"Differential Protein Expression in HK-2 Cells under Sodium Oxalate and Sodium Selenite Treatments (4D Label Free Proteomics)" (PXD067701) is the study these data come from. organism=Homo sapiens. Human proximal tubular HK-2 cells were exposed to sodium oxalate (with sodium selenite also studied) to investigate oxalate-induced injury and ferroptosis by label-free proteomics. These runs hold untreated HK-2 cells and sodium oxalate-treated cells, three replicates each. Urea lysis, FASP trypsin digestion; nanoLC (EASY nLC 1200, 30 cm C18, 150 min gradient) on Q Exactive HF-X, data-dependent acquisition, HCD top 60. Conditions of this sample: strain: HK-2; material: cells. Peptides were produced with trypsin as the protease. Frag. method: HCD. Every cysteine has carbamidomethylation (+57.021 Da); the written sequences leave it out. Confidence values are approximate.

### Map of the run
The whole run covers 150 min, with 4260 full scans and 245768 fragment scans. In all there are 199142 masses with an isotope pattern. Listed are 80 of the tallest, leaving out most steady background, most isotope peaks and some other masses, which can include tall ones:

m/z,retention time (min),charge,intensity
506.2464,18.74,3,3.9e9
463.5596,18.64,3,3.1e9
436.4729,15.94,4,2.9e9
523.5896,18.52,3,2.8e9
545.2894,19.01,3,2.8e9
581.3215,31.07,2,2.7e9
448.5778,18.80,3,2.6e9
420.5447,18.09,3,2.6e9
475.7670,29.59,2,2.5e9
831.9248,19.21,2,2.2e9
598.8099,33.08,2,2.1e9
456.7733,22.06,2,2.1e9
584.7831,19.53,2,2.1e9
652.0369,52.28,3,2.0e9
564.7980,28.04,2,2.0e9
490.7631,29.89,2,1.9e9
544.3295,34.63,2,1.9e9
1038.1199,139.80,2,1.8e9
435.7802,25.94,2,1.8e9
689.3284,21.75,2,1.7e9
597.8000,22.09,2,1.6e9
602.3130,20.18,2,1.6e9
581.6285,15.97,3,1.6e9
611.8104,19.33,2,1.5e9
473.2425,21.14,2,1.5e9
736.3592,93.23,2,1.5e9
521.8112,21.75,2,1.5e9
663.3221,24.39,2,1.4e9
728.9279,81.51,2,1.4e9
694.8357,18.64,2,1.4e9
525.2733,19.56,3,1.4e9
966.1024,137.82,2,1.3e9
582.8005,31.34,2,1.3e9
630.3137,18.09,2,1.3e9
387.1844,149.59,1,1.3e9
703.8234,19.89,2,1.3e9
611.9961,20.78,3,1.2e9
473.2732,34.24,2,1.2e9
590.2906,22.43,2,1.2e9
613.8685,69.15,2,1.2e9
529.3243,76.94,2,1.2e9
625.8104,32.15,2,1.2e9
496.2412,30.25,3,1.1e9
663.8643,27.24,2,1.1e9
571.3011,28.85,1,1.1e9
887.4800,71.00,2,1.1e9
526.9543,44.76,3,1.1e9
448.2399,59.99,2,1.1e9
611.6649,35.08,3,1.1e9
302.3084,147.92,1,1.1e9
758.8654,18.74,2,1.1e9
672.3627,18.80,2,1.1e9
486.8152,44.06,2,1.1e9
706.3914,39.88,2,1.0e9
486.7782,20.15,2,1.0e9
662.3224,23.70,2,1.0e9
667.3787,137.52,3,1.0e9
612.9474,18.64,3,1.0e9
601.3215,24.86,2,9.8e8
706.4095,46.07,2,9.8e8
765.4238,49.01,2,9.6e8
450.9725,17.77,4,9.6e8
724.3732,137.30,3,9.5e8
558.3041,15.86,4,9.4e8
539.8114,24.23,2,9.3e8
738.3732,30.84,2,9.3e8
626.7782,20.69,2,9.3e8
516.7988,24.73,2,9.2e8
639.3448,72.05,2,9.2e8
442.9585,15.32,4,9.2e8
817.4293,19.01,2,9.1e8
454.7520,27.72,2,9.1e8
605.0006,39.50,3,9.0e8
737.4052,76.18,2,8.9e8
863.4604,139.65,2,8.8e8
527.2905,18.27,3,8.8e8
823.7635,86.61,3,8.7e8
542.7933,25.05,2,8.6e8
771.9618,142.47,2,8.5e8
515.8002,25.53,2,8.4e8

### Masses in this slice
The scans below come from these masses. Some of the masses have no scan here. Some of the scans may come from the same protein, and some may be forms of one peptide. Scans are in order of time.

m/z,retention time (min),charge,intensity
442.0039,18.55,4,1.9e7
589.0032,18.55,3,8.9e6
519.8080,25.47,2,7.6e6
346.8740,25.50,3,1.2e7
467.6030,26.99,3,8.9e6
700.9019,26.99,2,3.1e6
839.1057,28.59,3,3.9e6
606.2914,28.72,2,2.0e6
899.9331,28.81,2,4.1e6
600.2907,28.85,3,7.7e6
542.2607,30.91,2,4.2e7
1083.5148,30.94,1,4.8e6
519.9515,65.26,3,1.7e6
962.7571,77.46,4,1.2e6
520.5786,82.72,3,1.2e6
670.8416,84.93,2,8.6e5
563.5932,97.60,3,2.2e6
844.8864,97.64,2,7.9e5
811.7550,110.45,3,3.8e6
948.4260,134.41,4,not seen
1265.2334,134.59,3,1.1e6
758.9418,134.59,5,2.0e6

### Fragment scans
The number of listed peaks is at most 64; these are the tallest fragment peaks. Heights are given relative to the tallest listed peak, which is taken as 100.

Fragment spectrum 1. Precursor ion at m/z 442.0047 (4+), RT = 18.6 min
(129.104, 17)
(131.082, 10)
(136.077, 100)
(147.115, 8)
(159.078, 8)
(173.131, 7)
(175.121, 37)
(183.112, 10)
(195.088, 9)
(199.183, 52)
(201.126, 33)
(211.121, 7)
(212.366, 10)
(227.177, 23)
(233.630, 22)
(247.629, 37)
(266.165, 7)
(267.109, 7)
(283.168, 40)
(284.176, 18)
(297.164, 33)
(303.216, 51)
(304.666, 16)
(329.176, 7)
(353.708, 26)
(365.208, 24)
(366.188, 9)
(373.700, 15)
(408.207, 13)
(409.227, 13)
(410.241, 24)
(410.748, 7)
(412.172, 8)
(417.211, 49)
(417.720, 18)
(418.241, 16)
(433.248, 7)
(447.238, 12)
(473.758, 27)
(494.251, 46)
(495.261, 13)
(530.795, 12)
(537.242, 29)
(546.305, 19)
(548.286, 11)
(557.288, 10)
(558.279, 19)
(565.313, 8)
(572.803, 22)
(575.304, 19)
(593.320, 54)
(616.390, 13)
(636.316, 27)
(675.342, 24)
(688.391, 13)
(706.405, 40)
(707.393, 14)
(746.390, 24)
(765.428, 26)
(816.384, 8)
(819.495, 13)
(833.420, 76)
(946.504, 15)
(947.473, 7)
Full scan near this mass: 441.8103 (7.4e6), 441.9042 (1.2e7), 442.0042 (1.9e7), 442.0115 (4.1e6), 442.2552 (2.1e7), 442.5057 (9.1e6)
Assignment: ARHEVLLISAEQDKR
Probability: 99%
Assigned peaks:
* 175.12 = y1
* 303.22 = y2
* 418.24 = y3
* 546.31 = y4
* 675.34 = y5
* 746.39 = y6
* 373.70 = y6^2+
* 833.42 = y7
* 417.21 = y7^2+
* 946.50 = y8
* 473.76 = y8^2+
* 565.31 = y14^3+
* 365.21 = b3
* 494.25 = b4
* 247.63 = b4^2+
* 593.32 = b5
* 297.16 = b5^2+
* 706.41 = b6
* 353.71 = b6^2+
* 819.50 = b7
* 329.18 = y5-18^2+
* 816.38 = y7-17
* 408.21 = y7-18^2+
* 211.12 = b2-17
* 575.30 = b5-18
* 688.39 = b6-18
* 131.08 = int. SA-28
* 159.08 = int. SA
* 173.13 = int. IS-28
* 183.11 = int. IS-18
* 199.18 = int. LL-28
* 201.13 = int. IS
* 227.18 = int. LL

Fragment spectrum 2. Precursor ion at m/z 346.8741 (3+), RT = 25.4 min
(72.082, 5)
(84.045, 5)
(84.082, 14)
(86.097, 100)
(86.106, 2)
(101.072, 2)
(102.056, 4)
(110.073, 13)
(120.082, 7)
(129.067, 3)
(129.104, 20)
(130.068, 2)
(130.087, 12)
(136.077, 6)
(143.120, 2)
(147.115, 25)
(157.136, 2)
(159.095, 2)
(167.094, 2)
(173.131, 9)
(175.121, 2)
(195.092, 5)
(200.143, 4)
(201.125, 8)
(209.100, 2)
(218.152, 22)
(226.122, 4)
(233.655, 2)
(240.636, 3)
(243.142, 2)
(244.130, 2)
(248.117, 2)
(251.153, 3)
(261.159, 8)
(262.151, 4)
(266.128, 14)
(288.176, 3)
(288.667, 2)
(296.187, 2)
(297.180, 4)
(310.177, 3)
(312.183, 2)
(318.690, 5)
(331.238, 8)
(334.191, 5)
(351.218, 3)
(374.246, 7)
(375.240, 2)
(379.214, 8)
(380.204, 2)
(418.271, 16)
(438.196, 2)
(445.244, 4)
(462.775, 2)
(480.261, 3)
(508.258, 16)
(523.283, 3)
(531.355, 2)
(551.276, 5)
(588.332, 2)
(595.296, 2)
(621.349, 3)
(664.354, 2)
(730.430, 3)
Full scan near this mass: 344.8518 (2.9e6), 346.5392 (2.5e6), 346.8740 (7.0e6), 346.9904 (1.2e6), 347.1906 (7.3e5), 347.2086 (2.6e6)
Assignment: GAHLELSLAK
Probability: 99%
Assigned peaks:
* 147.12 = y1
* 218.15 = y2
* 331.24 = y3
* 418.27 = y4
* 531.36 = y5
* 129.07 = b2
* 266.13 = b3
* 379.21 = b4
* 508.26 = b5
* 621.35 = b6
* 129.10 = y1-18
* 130.09 = y1-17
* 200.14 = y2-18
* 201.13 = y2-17
* 248.12 = b3-18
* 101.07 = a2
* 351.22 = a4
* 480.26 = a5
* 251.15 = int. HL
* 84.05 = E-18 immonium
* 84.08 = K-17 immonium
* 86.10 = L/I immonium
* 102.06 = E immonium
* 110.07 = H immonium

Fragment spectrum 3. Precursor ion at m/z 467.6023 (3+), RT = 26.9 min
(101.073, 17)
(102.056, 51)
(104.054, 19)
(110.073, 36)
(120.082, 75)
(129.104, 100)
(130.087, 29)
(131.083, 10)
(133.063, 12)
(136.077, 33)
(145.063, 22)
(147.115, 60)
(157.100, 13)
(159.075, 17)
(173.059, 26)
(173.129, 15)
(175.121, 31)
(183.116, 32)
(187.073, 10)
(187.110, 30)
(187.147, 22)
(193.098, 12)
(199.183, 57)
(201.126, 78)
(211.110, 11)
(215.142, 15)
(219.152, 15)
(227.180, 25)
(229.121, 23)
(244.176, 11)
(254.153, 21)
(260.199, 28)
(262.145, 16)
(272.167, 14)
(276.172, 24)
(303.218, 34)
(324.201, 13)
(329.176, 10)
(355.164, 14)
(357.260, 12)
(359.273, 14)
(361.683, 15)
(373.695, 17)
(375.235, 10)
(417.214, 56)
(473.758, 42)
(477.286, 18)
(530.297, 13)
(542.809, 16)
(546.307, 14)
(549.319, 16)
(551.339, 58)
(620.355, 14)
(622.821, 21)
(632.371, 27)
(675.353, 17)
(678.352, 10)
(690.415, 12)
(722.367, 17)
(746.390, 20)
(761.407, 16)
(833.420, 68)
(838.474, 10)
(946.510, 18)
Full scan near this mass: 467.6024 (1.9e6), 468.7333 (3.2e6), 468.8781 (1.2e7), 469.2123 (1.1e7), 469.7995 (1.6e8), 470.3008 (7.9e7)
Against scan 1, this peptide measures about 364.20 Da lighter. The peaks in common include scan 1's y4, y5, y6, y6^2+, y7, y7^2+, y8 and y8^2+. Moved by the same mass: scan 1's b5 to 229.12 (b2 here).
Assignment: EVLLISAEQDKR
Probability: 99%
Assigned peaks:
* 175.12 = y1
* 303.22 = y2
* 546.31 = y4
* 675.35 = y5
* 746.39 = y6
* 373.70 = y6^2+
* 833.42 = y7
* 417.21 = y7^2+
* 946.51 = y8
* 473.76 = y8^2+
* 530.30 = y9^2+
* 229.12 = b2
* 329.18 = y5-18^2+
* 211.11 = b2-18
* 102.06 = a1
* 201.13 = a2
* 101.07 = Q immonium

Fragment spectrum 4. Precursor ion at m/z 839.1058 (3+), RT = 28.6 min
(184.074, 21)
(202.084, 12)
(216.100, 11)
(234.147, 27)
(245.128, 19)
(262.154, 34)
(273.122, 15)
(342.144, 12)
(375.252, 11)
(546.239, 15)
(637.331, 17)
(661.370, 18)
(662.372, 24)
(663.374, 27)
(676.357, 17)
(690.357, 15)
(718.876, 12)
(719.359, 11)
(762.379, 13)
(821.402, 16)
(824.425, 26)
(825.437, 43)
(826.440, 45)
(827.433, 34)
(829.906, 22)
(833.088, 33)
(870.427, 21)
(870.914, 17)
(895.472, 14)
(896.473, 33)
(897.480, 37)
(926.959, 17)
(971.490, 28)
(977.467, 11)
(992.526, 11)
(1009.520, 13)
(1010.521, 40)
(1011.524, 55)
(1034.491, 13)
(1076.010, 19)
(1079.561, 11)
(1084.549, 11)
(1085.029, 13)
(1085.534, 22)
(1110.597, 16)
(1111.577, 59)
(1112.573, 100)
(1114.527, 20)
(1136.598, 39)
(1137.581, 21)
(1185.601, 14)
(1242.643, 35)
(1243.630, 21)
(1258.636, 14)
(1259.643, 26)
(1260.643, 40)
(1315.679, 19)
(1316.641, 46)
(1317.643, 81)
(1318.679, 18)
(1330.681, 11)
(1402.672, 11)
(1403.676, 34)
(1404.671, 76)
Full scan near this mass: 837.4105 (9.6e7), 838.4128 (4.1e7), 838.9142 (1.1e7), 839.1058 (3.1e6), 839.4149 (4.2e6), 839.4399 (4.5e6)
Assignment: RLEWVASISSGGSTYYPDSVKGR
Probability: 60%
Other possibilities: other 40%
Assigned peaks:
* 661.37 = y6
* 1084.55 = y9
* 1185.60 = y10
* 1243.63 = b12
* 1330.68 = b13
* 1114.53 = y21-18^2+
* 825.44 = b7-17
* 1111.58 = b10-18
* 1112.57 = b10-17
* 870.43 = b16-18^2+
* 870.91 = b16-17^2+
* 833.09 = p-18^3+
* 184.07 = int. SGG-18
* 202.08 = int. SGG
* 826.44 = b7-17 isotope

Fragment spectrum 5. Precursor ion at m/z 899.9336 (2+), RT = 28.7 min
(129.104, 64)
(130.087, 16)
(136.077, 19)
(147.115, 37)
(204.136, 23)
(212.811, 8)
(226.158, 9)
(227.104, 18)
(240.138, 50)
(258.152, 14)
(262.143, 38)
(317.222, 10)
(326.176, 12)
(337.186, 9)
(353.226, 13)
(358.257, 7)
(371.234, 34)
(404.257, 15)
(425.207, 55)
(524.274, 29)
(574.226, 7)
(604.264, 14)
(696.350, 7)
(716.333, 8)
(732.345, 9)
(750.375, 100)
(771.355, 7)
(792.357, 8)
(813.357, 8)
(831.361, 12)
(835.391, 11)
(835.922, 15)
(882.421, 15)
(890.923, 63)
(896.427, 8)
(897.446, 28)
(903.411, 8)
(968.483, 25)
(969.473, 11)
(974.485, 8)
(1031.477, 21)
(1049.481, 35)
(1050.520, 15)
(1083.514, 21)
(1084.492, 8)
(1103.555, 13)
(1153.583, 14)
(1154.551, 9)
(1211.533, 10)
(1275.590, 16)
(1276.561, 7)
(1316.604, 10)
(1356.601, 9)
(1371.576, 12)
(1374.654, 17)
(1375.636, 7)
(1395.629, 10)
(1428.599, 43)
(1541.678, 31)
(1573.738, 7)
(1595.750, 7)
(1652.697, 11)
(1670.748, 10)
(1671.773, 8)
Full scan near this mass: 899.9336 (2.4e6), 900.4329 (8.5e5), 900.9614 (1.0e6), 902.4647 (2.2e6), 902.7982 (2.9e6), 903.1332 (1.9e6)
Assignment: EKLGCQDAFPEVYDK
Probability: 99%
Assigned peaks:
* 147.12 = y1
* 262.14 = y2
* 425.21 = y3
* 524.27 = y4
* 750.38 = y6
* 897.45 = y7
* 968.48 = y8
* 1083.51 = y9
* 1371.58 = y11
* 1428.60 = y12
* 1541.68 = y13
* 771.36 = y13^2+
* 835.39 = y14^2+
* 258.15 = b2
* 371.23 = b3
* 716.33 = b6
* 831.36 = b7
* 1049.48 = b9
* 1275.59 = b11
* 1374.65 = b12
* 1652.70 = b14
* 129.10 = y1-18
* 130.09 = y1-17
* 732.35 = y6-18
* 240.14 = b2-18
* 353.23 = b3-18
* 813.36 = b7-18
* 1031.48 = b9-18
* 1356.60 = b12-18
* 890.92 = p-18^2+
* 227.10 = int. PE
* 326.18 = int. PEV
* 604.26 = int. PEVYD
* 136.08 = Y immonium

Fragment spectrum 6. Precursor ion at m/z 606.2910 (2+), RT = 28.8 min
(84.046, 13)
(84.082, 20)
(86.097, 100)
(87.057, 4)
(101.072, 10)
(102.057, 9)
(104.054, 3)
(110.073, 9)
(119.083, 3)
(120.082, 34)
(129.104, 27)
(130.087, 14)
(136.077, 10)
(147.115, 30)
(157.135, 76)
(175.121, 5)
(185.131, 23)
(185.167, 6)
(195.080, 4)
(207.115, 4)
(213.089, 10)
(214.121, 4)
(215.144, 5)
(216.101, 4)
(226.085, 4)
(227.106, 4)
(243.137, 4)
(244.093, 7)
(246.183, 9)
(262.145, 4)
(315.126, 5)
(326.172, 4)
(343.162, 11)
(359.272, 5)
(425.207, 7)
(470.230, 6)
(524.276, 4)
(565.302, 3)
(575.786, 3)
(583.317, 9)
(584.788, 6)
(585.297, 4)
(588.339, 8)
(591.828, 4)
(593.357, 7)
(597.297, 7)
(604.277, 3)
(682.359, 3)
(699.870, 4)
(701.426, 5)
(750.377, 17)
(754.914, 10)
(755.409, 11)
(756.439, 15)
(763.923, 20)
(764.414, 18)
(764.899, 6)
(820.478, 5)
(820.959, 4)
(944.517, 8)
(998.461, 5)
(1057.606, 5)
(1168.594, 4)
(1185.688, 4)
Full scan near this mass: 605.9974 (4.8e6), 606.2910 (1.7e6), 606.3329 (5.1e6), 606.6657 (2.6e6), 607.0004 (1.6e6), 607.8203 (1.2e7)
Against scan 5, the neutral mass is about 587.29 Da lighter. Recurring here: that scan's y1, y2, y3, y4 and y6.
Assignment: QDAFPEVYDK
Probability: 99%
Assigned peaks:
* 147.12 = y1
* 262.15 = y2
* 425.21 = y3
* 524.28 = y4
* 750.38 = y6
* 244.09 = b2
* 315.13 = b3
* 129.10 = y1-18
* 130.09 = y1-17
* 226.09 = b2-18
* 101.07 = a1
* 216.10 = a2
* 326.17 = int. PEV
* 84.05 = E-18 immonium
* 84.08 = K-17 immonium
* 102.06 = E immonium
* 120.08 = F immonium
* 136.08 = Y immonium

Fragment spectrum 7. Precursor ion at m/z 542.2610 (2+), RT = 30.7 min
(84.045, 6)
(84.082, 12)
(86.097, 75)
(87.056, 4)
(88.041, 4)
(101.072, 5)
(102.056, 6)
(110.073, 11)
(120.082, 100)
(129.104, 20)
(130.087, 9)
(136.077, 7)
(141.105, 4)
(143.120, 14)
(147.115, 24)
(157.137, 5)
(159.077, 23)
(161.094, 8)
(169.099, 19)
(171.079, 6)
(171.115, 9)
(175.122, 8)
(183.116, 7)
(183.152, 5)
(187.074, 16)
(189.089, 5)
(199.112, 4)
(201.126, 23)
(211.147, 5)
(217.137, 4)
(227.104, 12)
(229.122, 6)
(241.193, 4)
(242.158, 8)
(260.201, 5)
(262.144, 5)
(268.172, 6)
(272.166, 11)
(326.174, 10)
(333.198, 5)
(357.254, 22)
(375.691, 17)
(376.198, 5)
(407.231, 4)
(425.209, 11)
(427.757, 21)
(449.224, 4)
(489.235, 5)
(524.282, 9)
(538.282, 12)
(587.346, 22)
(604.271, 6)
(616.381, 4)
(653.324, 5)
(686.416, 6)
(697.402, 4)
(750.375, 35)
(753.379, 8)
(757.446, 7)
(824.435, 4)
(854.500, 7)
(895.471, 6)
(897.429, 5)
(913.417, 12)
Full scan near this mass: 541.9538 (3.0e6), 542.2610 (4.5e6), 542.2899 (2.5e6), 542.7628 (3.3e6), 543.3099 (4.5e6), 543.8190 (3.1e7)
Compared with scan 6, this peptide measures about 128.06 Da lighter. Recurring here: that scan's y1, y2, y3, y4 and y6.
Assignment: DAFPEVYDK
Probability: 99%
Assigned peaks:
* 147.12 = y1
* 262.14 = y2
* 425.21 = y3
* 524.28 = y4
* 653.32 = y5
* 750.38 = y6
* 375.69 = y6^2+
* 449.22 = y7^2+
* 187.07 = b2
* 129.10 = y1-18
* 130.09 = y1-17
* 88.04 = a1
* 159.08 = a2
* 326.17 = int. PEV
* 604.27 = int. PEVYD
* 84.05 = E-18 immonium
* 84.08 = K-17 immonium
* 102.06 = E immonium
* 120.08 = F immonium
* 136.08 = Y immonium

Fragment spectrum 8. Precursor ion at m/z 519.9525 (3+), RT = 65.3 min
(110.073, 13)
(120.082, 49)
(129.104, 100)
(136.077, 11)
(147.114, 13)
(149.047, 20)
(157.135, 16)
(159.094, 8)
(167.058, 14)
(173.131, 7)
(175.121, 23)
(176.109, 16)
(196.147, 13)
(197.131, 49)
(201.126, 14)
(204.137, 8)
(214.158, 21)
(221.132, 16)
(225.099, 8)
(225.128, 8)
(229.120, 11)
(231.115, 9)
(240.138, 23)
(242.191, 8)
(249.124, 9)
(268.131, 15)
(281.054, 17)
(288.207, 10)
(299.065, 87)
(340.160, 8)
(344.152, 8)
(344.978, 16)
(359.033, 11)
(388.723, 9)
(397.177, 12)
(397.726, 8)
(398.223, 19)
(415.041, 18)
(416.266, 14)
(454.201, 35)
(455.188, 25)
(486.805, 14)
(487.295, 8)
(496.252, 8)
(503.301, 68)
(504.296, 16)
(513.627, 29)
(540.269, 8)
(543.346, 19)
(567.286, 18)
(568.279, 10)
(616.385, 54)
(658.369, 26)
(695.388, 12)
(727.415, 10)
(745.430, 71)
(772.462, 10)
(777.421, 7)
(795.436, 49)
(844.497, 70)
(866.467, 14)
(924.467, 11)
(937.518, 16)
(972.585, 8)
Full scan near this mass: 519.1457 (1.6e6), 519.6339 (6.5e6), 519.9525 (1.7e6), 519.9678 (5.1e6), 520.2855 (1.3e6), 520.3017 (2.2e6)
Assignment: FTVSSVAAPSWLHR
Probability: 75%
Other possibilities: other 25%
Assigned peaks:
* 175.12 = y1
* 795.44 = y6
* 398.22 = y6^2+
* 866.47 = y7
* 937.52 = y8
* 249.12 = b2
* 777.42 = y6-18
* 231.12 = b2-18
* 221.13 = a2
* 110.07 = H immonium
* 120.08 = F immonium
* 159.09 = W immonium

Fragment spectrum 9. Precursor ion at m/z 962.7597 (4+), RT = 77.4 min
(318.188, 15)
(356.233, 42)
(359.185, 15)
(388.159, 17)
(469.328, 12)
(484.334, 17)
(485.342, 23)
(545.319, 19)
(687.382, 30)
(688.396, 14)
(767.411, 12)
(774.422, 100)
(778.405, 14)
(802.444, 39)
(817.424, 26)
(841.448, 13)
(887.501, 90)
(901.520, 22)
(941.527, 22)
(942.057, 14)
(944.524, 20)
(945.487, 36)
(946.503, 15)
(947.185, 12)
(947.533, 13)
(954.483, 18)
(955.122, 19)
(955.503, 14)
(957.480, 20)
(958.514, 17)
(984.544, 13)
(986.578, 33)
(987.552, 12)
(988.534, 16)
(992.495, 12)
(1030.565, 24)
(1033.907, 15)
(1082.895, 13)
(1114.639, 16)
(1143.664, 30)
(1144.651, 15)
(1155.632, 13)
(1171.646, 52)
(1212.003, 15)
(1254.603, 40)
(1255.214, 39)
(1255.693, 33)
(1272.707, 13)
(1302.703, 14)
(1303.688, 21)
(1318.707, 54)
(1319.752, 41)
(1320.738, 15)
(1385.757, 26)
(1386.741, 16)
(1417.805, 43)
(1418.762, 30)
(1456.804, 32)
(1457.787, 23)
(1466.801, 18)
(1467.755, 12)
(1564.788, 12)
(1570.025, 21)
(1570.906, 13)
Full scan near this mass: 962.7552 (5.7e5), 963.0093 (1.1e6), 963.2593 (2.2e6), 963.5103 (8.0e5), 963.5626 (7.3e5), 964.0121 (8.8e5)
Assignment: DTNGSQFFITTKPTPHLDGHHVVFGQVISGQEVVR
Probability: 90%
Assigned peaks:
* 687.38 = y6
* 774.42 = y7
* 887.50 = y8
* 986.58 = y9
* 1114.64 = y10
* 1171.65 = y11
* 1318.71 = y12
* 1417.81 = y13
* 1155.63 = y21^2+
* 984.54 = y27^3+
* 356.23 = y3-17
* 1467.76 = y27-17^2+
* 992.50 = b18-17^2+
* 958.51 = p-17^4+

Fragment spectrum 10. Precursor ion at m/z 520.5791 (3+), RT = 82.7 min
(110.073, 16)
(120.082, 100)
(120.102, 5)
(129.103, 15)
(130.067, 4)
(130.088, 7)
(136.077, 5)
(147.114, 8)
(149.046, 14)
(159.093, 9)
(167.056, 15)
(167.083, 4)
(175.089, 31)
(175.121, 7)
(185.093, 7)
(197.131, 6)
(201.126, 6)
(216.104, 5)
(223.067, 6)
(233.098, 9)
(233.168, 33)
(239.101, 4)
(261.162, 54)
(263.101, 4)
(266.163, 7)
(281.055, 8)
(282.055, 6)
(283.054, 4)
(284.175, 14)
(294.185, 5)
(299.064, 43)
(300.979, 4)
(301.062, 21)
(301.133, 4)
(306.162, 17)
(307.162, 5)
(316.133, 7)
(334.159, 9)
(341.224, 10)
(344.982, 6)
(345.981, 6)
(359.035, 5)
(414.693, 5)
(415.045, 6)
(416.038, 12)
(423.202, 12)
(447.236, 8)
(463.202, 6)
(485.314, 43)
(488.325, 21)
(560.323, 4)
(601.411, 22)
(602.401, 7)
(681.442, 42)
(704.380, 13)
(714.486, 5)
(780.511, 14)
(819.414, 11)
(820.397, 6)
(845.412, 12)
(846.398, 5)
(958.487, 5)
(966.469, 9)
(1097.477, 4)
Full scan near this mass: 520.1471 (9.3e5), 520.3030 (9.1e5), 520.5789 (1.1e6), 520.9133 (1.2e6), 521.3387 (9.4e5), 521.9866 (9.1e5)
Assignment: FWEMFDGSLYHK
Probability: 99%
Assigned peaks:
* 147.11 = y1
* 284.18 = y2
* 447.24 = y3
* 560.32 = y4
* 704.38 = y6
* 819.41 = y7
* 966.47 = y8
* 334.16 = b2
* 463.20 = b3
* 129.10 = y1-18
* 130.09 = y1-17
* 266.16 = y2-18
* 306.16 = a2
* 110.07 = H immonium
* 120.08 = F immonium
* 136.08 = Y immonium
* 159.09 = W immonium

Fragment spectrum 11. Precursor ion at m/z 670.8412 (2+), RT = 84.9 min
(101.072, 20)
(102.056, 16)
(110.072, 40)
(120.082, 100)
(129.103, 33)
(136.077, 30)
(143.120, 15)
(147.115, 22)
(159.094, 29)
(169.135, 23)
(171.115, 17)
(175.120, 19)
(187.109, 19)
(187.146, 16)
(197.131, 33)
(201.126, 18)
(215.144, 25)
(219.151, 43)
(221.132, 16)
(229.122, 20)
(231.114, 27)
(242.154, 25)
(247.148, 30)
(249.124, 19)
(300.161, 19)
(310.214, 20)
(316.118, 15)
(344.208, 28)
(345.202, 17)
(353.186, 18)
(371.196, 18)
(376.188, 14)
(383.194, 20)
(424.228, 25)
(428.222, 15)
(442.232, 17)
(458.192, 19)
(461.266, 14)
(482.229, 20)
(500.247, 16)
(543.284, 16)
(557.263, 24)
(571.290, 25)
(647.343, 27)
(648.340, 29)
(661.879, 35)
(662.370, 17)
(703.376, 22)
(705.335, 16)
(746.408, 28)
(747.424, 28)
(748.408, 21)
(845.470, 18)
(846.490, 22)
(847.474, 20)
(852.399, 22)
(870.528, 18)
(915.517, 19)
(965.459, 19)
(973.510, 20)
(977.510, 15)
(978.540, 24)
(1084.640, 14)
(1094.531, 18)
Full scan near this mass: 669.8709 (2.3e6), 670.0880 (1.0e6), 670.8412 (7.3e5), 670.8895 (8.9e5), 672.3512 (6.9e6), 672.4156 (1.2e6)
Assignment: VFELFSDVCPK
Probability: 70%
Other possibilities: other 30%
Assigned peaks:
* 147.12 = y1
* 705.34 = y6
* 852.40 = y7
* 1094.53 = y9
* 247.15 = b2
* 376.19 = b3
* 129.10 = y1-18
* 219.15 = a2
* 102.06 = E immonium
* 120.08 = F immonium

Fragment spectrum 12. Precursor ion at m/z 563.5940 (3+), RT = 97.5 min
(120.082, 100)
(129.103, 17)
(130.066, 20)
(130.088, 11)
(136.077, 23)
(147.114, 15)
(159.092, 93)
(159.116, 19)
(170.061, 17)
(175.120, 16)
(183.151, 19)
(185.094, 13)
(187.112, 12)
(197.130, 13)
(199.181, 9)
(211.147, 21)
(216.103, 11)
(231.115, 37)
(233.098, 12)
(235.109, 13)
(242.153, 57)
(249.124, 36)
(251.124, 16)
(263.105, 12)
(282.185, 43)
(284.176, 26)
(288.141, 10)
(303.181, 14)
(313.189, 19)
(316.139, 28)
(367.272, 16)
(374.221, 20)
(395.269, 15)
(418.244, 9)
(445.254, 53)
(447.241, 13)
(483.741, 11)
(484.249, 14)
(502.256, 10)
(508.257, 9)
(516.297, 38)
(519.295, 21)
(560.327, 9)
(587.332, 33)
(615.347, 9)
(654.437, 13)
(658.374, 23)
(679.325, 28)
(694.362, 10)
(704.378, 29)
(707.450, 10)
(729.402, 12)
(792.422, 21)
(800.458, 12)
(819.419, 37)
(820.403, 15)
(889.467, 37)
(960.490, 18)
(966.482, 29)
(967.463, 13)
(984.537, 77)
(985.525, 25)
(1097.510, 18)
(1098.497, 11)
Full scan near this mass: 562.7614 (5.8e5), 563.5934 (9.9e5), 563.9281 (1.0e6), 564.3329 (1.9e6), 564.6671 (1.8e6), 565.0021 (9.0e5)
Relative to scan 10, the neutral mass is about 129.04 Da heavier. Shared peaks include scan 10's y1, y2, y3, y4, y6, y7 and y8.
Assignment: EFWEMFDGSLYHK
Probability: 95%
Assigned peaks:
* 147.11 = y1
* 284.18 = y2
* 447.24 = y3
* 560.33 = y4
* 704.38 = y6
* 819.42 = y7
* 966.48 = y8
* 483.74 = y8^2+
* 1097.51 = y9
* 129.10 = y1-18
* 130.09 = y1-17
* 249.12 = a2
* 120.08 = F immonium
* 136.08 = Y immonium
* 159.09 = W immonium

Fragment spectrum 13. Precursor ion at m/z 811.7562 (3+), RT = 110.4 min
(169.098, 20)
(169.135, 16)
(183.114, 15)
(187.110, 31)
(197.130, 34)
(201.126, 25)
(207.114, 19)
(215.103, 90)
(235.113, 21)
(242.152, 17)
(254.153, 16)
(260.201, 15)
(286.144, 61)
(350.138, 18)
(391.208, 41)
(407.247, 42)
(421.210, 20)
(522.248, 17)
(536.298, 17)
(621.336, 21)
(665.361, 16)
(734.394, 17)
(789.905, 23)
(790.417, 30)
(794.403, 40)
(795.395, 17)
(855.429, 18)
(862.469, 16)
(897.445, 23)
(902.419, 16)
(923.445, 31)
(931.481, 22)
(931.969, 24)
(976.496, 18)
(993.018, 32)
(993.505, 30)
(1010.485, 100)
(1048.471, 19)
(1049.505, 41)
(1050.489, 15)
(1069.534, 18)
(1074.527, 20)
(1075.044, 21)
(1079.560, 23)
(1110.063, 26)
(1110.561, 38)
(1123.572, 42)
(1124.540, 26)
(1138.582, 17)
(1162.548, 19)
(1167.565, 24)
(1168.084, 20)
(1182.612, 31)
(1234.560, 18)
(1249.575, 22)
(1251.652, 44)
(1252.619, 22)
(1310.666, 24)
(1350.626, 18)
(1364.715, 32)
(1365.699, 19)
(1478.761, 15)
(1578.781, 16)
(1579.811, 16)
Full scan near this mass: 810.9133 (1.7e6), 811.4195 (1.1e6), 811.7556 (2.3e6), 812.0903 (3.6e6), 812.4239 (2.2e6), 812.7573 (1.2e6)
Assignment: VDAYIQEHLLQISEEEEFLK
Probability: 99%
Assigned peaks:
* 260.20 = y2
* 536.30 = y4
* 665.36 = y5
* 794.40 = y6
* 923.45 = y7
* 1010.49 = y8
* 1123.57 = y9
* 1364.72 = y11
* 993.02 = y16^2+
* 1074.53 = y17^2+
* 1110.06 = y18^2+
* 1167.57 = y19^2+
* 215.10 = b2
* 286.14 = b3
* 1069.53 = b9
* 1182.61 = b10
* 1310.67 = b11
* 1234.56 = y10-17
* 187.11 = a2
* 350.14 = int. DAY
* 1110.56 = y18^2+ isotope

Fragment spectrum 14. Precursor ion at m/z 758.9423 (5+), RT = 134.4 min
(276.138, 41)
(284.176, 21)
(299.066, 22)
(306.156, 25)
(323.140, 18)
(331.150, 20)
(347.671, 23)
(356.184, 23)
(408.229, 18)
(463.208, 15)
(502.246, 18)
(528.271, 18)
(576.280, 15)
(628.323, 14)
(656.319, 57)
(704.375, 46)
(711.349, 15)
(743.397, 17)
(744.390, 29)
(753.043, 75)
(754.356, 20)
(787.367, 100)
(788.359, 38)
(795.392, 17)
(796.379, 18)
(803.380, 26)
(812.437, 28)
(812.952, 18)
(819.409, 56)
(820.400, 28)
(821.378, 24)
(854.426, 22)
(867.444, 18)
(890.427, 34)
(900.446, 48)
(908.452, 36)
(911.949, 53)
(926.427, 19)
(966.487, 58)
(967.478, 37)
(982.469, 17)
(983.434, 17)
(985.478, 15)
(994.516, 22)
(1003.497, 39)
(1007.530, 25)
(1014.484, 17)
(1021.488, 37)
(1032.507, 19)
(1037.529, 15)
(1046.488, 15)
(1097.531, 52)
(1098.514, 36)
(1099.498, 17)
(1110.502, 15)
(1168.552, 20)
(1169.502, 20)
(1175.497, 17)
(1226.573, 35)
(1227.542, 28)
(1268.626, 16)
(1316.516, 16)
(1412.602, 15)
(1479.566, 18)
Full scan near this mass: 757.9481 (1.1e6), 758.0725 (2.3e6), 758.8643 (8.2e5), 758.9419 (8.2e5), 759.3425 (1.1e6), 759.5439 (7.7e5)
Compared with scan 12, this peptide measures about 2101.91 Da heavier. The peaks in common include scan 12's y2, y6, y7, y8 and y9.
Assignment: SVHGFQMLYADCYMNREEFWEMFDGSLYHK
Probability: 90%
Assigned peaks:
* 284.18 = y2
* 704.38 = y6
* 819.41 = y7
* 966.49 = y8
* 1097.53 = y9
* 1226.57 = y10
* 1412.60 = y11
* 528.27 = b5
* 656.32 = b6
* 787.37 = b7
* 900.45 = b8
* 306.16 = b3-18
* 1046.49 = b9-17

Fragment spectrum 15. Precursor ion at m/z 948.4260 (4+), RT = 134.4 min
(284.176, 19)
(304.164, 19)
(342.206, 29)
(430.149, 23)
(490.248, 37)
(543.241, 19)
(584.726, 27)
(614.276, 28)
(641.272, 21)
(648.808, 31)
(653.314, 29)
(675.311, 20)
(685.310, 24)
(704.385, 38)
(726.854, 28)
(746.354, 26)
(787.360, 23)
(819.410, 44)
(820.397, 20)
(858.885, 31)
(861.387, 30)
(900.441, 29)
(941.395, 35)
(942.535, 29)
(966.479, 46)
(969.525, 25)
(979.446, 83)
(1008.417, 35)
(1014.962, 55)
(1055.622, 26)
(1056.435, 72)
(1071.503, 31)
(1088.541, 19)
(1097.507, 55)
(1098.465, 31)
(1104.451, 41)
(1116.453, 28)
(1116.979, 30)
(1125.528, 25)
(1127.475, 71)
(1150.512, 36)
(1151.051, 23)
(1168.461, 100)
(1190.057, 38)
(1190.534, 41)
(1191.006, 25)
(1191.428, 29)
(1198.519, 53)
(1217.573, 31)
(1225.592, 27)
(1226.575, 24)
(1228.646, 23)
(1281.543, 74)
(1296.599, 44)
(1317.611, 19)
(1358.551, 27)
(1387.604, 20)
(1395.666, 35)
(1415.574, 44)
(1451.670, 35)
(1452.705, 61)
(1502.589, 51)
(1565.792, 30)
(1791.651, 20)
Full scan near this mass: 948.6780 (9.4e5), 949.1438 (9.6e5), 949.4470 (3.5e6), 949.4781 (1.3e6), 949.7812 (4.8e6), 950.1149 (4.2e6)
Same neutral mass as scan 14, in a different charge state and at about the same time. Recurring here: that scan's b7, b8, y2, y6, y7, y8, y9 and y10.
Assignment: SVHGFQMLYADCYMNREEFWEMFDGSLYHK
Probability: 90%
Assigned peaks:
* 284.18 = y2
* 704.39 = y6
* 819.41 = y7
* 966.48 = y8
* 1097.51 = y9
* 1226.58 = y10
* 787.36 = b7
* 900.44 = b8
* 1116.45 = b18^2+

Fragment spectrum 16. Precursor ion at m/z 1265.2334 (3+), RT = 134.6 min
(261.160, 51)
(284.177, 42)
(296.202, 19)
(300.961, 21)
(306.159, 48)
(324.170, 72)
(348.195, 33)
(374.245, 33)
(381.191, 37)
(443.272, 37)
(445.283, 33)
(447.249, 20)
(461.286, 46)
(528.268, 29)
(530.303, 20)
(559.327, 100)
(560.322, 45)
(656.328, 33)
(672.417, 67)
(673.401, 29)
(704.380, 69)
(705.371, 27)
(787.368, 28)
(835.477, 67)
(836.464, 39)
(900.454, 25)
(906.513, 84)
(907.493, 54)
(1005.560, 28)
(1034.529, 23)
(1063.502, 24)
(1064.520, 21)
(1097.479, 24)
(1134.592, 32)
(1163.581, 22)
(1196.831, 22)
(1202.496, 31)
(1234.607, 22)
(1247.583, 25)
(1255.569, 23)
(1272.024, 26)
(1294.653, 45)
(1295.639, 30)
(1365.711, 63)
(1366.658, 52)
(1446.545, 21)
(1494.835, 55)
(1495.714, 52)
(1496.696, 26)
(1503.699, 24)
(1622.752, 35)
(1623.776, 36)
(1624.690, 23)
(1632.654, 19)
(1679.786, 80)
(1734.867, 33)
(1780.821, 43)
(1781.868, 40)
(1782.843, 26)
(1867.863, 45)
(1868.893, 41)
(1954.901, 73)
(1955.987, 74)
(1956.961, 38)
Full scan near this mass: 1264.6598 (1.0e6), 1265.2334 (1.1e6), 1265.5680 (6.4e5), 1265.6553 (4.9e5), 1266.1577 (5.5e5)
Assignment: SVHGFQMLYADCYMNREEFWEMFDGSLYHK with an M+3 precursor
Probability: 85%
Other possibilities: SVHGFQMLYADCYMN(deam)REEFWEMFDGSLYHK with an M+2 precursor 5%
Either deamidation, or the instrument picked a heavier isotope.
Assigned peaks, assuming the first:
* 284.18 = y2
* 560.32 = y4
* 704.38 = y6
* 324.17 = b3
* 381.19 = b4
* 528.27 = b5
* 656.33 = b6
* 787.37 = b7
* 900.45 = b8
* 1063.50 = b9
* 306.16 = b3-18

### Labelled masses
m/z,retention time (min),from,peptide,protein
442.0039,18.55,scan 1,ARHEVLLISAEQDKR,HDLBP
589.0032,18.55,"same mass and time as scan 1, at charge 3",ARHEVLLISAEQDKR,HDLBP
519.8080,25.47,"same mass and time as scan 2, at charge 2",GAHLELSLAK,HDLBP
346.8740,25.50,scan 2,GAHLELSLAK,HDLBP
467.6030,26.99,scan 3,EVLLISAEQDKR,HDLBP
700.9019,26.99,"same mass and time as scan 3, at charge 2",EVLLISAEQDKR,HDLBP
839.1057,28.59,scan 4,RLEWVASISSGGSTYYPDSVKGR (uncertain),-
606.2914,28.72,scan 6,QDAFPEVYDK,DHCR24
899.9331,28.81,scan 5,EKLGCQDAFPEVYDK,DHCR24
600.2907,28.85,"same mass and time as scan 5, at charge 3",EKLGCQDAFPEVYDK,DHCR24
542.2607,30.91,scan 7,DAFPEVYDK,DHCR24
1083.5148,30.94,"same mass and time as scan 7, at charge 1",DAFPEVYDK,DHCR24
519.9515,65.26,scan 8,FTVSSVAAPSWLHR (uncertain),"HDLBP, if the peptide is right"
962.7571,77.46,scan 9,DTNGSQFFITTKPTPHLDGHHVVFGQVISGQEVVR,PPIG
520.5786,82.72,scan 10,FWEMFDGSLYHK,DHCR24
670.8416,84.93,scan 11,VFELFSDVCPK (uncertain),"PPIG, if the peptide is right"
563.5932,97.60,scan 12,EFWEMFDGSLYHK,DHCR24
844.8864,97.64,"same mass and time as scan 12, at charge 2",EFWEMFDGSLYHK,DHCR24
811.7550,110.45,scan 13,VDAYIQEHLLQISEEEEFLK,IVNS1ABP
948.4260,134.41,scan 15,SVHGFQMLYADCYMNREEFWEMFDGSLYHK,DHCR24
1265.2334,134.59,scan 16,SVHGFQMLYADCYMNREEFWEMFDGSLYHK with an M+3 precursor,DHCR24
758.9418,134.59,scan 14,SVHGFQMLYADCYMNREEFWEMFDGSLYHK,DHCR24

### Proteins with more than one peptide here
- Scans 1, 2 and 3: 3 peptides of Vigilin (HDLBP, Q00341). These scans cover residues 112-121 and 208-222 of its 1268 residues. Scan 8 may belong here too.
- Scans 5, 6, 7, 10, 12, 14, 15 and 16: 6 peptides of Delta(24)-sterol reductase (DHCR24, Q15392). These scans cover residues 463-492 and 495-509 of its 516 residues.